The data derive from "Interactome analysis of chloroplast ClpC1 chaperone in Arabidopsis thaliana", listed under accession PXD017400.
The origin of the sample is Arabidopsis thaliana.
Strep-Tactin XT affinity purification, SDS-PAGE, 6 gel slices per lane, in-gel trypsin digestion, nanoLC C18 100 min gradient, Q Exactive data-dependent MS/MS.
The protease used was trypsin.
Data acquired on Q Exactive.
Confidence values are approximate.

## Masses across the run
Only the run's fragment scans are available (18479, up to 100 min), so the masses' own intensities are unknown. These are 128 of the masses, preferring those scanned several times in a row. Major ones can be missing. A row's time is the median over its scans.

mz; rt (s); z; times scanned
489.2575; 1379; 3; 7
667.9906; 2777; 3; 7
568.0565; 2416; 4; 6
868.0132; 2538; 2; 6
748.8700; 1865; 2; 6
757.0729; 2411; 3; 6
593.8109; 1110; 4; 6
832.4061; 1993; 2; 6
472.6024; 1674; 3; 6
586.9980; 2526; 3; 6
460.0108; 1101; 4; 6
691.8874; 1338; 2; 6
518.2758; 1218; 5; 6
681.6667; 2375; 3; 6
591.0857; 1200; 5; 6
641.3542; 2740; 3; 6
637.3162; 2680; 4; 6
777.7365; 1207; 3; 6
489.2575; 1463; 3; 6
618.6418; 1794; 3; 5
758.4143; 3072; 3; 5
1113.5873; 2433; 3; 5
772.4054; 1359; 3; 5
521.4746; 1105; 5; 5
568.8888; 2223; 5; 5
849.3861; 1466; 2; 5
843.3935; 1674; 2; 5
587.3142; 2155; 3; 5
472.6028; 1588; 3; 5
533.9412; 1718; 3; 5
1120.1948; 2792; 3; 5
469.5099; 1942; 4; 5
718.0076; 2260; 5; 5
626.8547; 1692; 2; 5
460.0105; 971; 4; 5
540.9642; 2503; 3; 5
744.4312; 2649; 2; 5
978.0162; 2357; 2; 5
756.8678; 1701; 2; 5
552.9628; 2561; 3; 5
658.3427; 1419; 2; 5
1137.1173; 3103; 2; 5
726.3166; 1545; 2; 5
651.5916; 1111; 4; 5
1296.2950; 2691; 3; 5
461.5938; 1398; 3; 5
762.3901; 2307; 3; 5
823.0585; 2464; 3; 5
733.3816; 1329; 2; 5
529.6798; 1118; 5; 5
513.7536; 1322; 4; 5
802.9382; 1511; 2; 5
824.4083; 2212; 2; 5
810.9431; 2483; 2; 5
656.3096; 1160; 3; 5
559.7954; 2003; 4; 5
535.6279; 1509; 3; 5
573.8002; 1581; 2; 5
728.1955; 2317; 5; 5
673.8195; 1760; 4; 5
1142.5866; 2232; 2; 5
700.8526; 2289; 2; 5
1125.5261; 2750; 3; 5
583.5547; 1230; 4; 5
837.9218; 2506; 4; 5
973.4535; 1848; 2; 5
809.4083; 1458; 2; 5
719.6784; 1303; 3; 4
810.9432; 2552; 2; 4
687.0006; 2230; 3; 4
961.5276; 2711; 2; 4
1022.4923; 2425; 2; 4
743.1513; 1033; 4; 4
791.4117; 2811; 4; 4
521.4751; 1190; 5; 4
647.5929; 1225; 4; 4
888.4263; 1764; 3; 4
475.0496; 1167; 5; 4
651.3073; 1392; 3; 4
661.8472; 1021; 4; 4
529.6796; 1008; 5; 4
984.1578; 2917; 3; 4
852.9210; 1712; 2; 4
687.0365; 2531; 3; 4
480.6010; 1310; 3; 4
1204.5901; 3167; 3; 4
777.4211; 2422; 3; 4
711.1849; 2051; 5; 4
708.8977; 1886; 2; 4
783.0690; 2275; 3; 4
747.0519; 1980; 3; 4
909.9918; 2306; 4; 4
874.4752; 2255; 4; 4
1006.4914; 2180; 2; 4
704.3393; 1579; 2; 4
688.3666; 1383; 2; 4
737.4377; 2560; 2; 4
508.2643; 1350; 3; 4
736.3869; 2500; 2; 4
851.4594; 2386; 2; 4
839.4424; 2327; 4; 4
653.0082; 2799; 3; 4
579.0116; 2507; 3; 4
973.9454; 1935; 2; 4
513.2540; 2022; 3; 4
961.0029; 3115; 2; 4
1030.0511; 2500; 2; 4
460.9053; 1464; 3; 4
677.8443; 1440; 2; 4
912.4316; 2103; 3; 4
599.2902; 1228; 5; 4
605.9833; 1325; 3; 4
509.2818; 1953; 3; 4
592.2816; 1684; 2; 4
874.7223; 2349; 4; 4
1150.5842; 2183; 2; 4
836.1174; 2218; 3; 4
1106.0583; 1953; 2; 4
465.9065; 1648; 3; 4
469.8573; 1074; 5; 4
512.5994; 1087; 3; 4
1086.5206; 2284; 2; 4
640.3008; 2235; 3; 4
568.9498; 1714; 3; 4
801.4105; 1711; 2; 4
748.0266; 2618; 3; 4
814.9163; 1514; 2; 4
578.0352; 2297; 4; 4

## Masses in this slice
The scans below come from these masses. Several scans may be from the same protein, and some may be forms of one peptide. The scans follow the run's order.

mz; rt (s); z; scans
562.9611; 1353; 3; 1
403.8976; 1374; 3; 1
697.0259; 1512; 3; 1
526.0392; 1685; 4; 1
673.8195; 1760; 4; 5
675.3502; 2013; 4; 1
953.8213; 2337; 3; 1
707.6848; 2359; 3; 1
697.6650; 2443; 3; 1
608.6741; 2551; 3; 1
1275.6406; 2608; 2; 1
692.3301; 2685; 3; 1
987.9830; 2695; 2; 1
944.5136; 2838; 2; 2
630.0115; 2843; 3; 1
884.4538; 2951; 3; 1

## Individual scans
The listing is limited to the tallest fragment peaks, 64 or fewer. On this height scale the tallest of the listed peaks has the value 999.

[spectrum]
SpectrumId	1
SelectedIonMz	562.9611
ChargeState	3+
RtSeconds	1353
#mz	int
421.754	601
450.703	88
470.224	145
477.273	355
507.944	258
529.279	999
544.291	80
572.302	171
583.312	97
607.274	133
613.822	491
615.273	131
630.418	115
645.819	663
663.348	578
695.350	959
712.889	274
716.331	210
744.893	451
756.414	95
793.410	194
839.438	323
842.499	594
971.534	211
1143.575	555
Potential peptides:
  TPVVM(+15.99)GDEPDKEILK, probability 99%
Fragment matches: {"y7++": 421.754, "internal EPDK": 470.224, "y8-H2O++": 477.273, "y14+++": 529.279, "y10++": 572.302, "internal PDKEI": 583.312, "y5": 630.418, "y11++": 645.819, "y12-CH4SO++": 663.348, "y12++": 695.350, "y13-CH4SO++": 712.889, "b7": 716.331, "y13++": 744.893, "y14++": 793.410, "y7": 842.499, "y8": 971.534, "y10": 1143.575}

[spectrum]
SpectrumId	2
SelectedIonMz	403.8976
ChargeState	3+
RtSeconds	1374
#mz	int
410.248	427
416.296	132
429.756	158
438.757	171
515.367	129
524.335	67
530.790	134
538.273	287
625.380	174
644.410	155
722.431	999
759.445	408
Potential peptides:
  AYVGPPTLHVR, probability 99%
Fragment matches: {"y7++": 410.248, "y8-H2O++": 429.756, "y8++": 438.757, "y4": 524.335, "y5": 625.380, "y6": 722.431}

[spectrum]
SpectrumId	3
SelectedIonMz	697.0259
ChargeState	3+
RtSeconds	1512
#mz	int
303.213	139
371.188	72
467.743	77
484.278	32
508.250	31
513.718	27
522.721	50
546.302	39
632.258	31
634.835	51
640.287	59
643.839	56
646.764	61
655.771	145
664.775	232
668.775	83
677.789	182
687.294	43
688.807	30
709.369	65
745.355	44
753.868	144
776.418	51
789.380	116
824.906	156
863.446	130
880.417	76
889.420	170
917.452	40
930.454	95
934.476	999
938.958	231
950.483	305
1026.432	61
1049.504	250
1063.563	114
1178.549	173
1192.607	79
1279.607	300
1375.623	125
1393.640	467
Potential peptides:
  VIVEAALNTEDPQYQDKR, probability 99%
Fragment matches: {"y2": 303.213, "y7++": 467.743, "y4": 546.302, "y11-NH3++": 688.807, "y5": 709.369, "y12-NH3++": 745.355, "y12++": 753.868, "y13++": 789.380, "y14++": 824.906, "y15-H2O++": 880.417, "y15++": 889.420, "y7-NH3": 917.452, "y16-NH3++": 930.454, "y7": 934.476, "y16++": 938.958, "y8": 1049.504, "y9": 1178.549, "y10": 1279.607, "y11-H2O": 1375.623, "y11": 1393.640}
Likely also present: LSELSSSQVDSLK, 2+, precursor 696.86. Ions: y7 776.418, y8 863.446, y9 950.483, y10 1063.563, y11 1192.607

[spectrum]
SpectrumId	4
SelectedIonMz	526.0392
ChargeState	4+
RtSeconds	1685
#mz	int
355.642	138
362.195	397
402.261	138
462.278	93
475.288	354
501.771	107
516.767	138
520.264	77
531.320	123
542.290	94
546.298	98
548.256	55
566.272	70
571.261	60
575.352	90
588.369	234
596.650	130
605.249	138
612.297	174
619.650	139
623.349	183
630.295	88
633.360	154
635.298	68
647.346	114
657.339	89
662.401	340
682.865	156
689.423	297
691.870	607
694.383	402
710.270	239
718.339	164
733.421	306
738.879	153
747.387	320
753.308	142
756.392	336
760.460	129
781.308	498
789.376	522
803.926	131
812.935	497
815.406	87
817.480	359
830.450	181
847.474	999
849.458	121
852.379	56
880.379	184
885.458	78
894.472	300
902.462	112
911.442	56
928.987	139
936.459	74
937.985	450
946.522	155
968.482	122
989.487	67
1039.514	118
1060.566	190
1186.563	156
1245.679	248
Potential peptides:
  ILSYIEHGKNEGATLLTGGK, probability 99%
Fragment matches: {"y5": 475.288, "y16+++": 542.290, "y6": 588.369, "y17+++": 596.650, "y13++": 623.349, "y14-H2O++": 682.865, "y7": 689.423, "y14++": 691.870, "y15-H2O++": 747.387, "y15++": 756.392, "y8": 760.460, "y16-H2O++": 803.926, "y16++": 812.935, "y9": 817.480, "y17-H2O++": 885.458, "y17++": 894.472, "y18-H2O++": 928.987, "y18++": 937.985, "y10": 946.522, "y11": 1060.566, "y13": 1245.679}

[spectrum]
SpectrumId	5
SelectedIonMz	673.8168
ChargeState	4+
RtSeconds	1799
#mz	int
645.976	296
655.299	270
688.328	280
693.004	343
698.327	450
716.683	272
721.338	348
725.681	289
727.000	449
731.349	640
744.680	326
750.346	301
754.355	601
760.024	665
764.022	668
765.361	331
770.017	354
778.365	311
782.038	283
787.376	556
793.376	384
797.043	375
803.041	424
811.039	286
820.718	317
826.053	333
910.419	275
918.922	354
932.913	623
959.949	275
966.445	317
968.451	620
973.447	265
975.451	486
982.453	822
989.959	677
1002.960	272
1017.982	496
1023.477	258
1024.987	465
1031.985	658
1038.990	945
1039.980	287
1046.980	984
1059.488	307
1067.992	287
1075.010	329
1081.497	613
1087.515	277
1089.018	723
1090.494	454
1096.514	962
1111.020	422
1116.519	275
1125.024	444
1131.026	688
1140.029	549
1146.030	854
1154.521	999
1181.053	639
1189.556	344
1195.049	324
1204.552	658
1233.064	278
Potential peptides: no peptide assigned

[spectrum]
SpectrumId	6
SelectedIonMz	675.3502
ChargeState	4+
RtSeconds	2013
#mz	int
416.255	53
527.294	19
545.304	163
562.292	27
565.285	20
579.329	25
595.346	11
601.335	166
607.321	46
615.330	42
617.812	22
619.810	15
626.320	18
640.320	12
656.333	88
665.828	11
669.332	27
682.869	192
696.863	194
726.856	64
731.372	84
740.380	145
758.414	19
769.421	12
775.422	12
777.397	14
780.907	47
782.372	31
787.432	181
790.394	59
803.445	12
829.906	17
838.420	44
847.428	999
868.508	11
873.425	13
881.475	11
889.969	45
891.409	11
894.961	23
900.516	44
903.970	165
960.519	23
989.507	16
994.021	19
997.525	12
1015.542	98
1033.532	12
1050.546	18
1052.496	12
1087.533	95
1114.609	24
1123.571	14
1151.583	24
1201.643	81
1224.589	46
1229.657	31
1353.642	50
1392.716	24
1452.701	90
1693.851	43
Potential peptides:
  ERPAHDQ(+0.98)KHKPIHYVAASEDLQK, probability 30%
  ERPAHDQKHKPIHYVAASEDLQK selected as M+1, probability 10%
The extra dalton could be deamidation or an isotope peak.
Fragment matches, assuming the first: {"y10++": 562.292, "y7": 790.394, "y9": 960.519, "y10": 1123.571}

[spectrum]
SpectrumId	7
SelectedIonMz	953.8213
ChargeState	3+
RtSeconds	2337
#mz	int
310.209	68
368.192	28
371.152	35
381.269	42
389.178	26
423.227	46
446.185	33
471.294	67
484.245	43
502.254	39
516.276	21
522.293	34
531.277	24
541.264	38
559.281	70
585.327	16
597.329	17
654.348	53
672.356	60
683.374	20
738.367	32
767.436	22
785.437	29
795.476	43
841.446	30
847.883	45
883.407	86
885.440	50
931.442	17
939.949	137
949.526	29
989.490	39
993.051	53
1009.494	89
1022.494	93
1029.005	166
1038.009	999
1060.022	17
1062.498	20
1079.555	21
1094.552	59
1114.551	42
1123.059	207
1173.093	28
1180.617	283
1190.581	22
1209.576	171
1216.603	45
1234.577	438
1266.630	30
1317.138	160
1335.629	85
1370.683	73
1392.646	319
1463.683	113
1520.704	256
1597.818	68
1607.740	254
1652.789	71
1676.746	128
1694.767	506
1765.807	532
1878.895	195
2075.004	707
Potential peptides:
  LISDSVGIPVIASSGAGTPDHFSEVFEK, probability 99%
Fragment matches: {"y3": 423.227, "y4": 522.293, "b6-H2O": 597.329, "b7-H2O": 654.348, "b7": 672.356, "y6": 738.367, "b8-H2O": 767.436, "b8": 785.437, "y16++": 847.883, "y17++": 883.407, "y7": 885.440, "y18-NH3++": 931.442, "y18++": 939.949, "y19++": 989.490, "y8": 1022.494, "y20-H2O++": 1029.005, "y20++": 1038.009, "y21++": 1094.552, "y22-NH3++": 1114.551, "y22++": 1123.059, "y10": 1234.577, "y26++": 1317.138, "y11": 1335.629, "y12": 1392.646, "y13": 1463.683, "y14": 1520.704, "y15": 1607.740, "y16-H2O": 1676.746, "y16": 1694.767, "y17": 1765.807, "y18": 1878.895, "y20": 2075.004}

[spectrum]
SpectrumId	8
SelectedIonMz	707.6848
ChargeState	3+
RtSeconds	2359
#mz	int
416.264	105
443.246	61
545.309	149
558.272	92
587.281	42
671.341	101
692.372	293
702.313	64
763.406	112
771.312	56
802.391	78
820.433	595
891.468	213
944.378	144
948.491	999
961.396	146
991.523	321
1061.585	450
Potential peptides:
  NTLEDEC(+57.02)VVLGAGAFEVAAR, probability 60%
  NTIEDEC(+57.02)VVLGAGAFEVAAR, probability 30%
I/L variants: identical fragment masses.
Fragment matches, assuming the first: {"y4": 416.264, "y5": 545.309, "y6": 692.372, "y7": 763.406, "y8": 820.433, "y9": 891.468, "b8-NH3": 944.378, "y10": 948.491, "b8": 961.396, "y11": 1061.585}

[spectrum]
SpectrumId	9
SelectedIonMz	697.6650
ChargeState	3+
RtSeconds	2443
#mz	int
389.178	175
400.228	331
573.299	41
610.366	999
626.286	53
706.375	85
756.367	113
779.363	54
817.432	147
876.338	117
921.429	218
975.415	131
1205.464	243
Potential peptides:
  IYELM(+15.99)DAVDDYIPIPQR with an aluminium ion in place of three protons (+23.958 Da) (unlocalised), probability 40%
Fragment matches: {"y3": 400.228, "y5": 610.366, "b7": 876.338, "b8": 975.415, "b10": 1205.464}

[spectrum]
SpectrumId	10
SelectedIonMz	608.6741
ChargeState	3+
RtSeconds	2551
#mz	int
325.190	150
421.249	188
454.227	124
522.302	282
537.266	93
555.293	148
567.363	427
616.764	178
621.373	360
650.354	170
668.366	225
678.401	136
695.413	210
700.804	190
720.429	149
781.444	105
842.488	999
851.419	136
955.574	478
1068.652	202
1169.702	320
Potential peptides:
  NSPNLETLIFQGLIHK, probability 90%
Fragment matches: {"internal PNLE": 454.227, "y5": 567.363, "y6-NH3": 678.401, "y6": 695.413, "y7": 842.488, "b8-H2O": 851.419, "y8": 955.574, "y9": 1068.652, "y10": 1169.702}

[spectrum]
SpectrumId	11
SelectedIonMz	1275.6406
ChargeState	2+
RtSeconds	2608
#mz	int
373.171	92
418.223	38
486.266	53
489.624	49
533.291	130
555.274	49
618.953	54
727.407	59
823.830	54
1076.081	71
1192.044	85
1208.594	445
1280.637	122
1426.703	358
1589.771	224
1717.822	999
Potential peptides:
  ASDVLYALGAYFAPSTTSTTPSTTK, probability 90%
Fragment matches: {"b4": 373.171, "y5": 533.291, "y12": 1208.594, "y14": 1426.703, "y15": 1589.771, "y17": 1717.822}

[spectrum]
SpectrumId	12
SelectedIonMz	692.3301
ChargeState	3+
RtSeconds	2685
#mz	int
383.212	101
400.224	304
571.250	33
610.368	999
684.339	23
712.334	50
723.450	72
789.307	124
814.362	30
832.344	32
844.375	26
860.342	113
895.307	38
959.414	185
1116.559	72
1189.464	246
Potential peptides:
  IYELMDAVDDYIPIPQR plus an aluminium ion in place of three protons (+23.958 Da), site not determined, probability 40%
Fragment matches: {"y3": 400.224, "y5": 610.368, "y6": 723.450, "b6": 789.307, "a7": 832.344, "b7": 860.342, "b8": 959.414, "y9": 1116.559, "b10": 1189.464}

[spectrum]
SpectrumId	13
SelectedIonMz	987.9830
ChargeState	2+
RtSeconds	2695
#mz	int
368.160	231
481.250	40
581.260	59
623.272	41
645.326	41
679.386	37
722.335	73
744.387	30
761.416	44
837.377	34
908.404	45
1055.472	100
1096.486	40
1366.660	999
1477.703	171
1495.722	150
Potential peptides:
  GYFIQPTIFADVTEDMK, probability 99%
Fragment matches: {"b3": 368.160, "b4": 481.250, "y5": 623.272, "internal PTIFAD": 645.326, "y6": 722.335, "y7": 837.377, "y8": 908.404, "y9": 1055.472, "y12": 1366.660, "y13-NH3": 1477.703}

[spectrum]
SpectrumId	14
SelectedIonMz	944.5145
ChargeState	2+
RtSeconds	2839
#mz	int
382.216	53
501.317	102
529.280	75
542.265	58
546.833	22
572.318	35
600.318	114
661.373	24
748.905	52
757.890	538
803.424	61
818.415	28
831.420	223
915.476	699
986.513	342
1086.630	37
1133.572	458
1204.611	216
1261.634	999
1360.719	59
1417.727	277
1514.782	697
Potential peptides:
  LIFPGVGAFAPAMDVLNR, probability 99%
Fragment matches: {"y4": 501.317, "internal PGVGAF": 529.280, "y15++": 757.890, "y7": 818.415, "y16++": 831.420, "y8": 915.476, "y9": 986.513, "y10": 1133.572, "y11": 1204.611, "y12": 1261.634, "y13": 1360.719, "y14": 1417.727, "y15": 1514.782}

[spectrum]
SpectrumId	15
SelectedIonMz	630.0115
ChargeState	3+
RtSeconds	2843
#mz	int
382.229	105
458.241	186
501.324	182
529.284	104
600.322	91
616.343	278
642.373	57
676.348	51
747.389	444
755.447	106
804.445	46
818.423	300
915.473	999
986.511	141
The same neutral mass as scan 14, at another charge and at about the same time. Shared peaks include that scan's y7, y8 and y9.
Potential peptides:
  LIFPGVGAFAPAMDVLNR, probability 90%
Fragment matches: {"y8++": 458.241, "y5": 616.343, "y6": 747.389, "b8": 755.447, "y7": 818.423, "y8": 915.473, "y9": 986.511}

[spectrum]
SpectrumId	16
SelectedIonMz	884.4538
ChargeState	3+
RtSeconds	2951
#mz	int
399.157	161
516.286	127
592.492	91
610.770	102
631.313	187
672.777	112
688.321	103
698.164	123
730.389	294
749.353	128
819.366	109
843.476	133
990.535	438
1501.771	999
Potential peptides:
  SMSYADGLVLIPADDLFLVDNVQR, probability 90%
Fragment matches: {"y4": 516.286, "y5": 631.313, "y6": 730.389, "y7": 843.476, "y8": 990.535, "y13": 1501.771}

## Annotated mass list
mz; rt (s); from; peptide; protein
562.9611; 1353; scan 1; TPVVM(+15.99)GDEPDKEILK; CCT6A
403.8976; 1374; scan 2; AYVGPPTLHVR; PCH2
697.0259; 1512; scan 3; VIVEAALNTEDPQYQDKR; COP9 signalosome complex subunit 3 (A0A7G2FEI6)
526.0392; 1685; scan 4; ILSYIEHGKNEGATLLTGGK; ALDH2C4
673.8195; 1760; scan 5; not assigned; -
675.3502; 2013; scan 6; ERPAHDQ(+0.98)KHKPIHYVAASEDLQK (only a guess); COP9 signalosome complex subunit 3 (A0A7G2FEI6), if the peptide is right
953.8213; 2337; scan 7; LISDSVGIPVIASSGAGTPDHFSEVFEK; HISN4
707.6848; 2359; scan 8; NTLEDEC(+57.02)VVLGAGAFEVAAR (I or L uncertain); CCT6A (or a close relative)
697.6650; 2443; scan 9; IYELM(+15.99)DAVDDYIPIPQR plus an aluminium ion in place of three protons (+23.958 Da), site not determined (only a guess); TUFA, if the peptide is right
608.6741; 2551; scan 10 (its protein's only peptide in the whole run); NSPNLETLIFQGLIHK; At4g14096 (or a close relative) (rests on one peptide)
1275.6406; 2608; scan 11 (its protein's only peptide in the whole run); ASDVLYALGAYFAPSTTSTTPSTTK; MBP1 (rests on one peptide)
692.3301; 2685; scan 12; IYELMDAVDDYIPIPQR, carrying an aluminium ion in place of three protons (+23.958 Da) at an undetermined site (only a guess); TUFA, if the peptide is right
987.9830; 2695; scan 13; GYFIQPTIFADVTEDMK; ALDH2C4
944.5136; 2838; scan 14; LIFPGVGAFAPAMDVLNR; HISN4
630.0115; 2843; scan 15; LIFPGVGAFAPAMDVLNR; HISN4
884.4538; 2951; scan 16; SMSYADGLVLIPADDLFLVDNVQR; PCH2

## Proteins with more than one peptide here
- Scans 1 and 8: 2 peptides of T-complex protein 1 subunit zeta 1 (CCT6A, Q9M888). These scans cover residues 138-152 and 403-422 of its 535 residues. 1 of the peptides could also come from a close relative.
- Scans 2 and 16: 2 peptides of Pachytene checkpoint protein 2 homolog (PCH2, Q8H1F9). These scans cover residues 81-104 and 347-357 of its 467 residues.
- Scans 4 and 13: 2 peptides of Aldehyde dehydrogenase family 2 member C4 (ALDH2C4, Q56YU0). These scans cover residues 353-372 and 378-394 of its 501 residues.
- Scans 7, 14 and 15: 2 peptides of Imidazole glycerol phosphate synthase hisHF, chloroplastic (HISN4, Q9SZ30). These scans cover residues 103-120 and 530-557 of its 592 residues.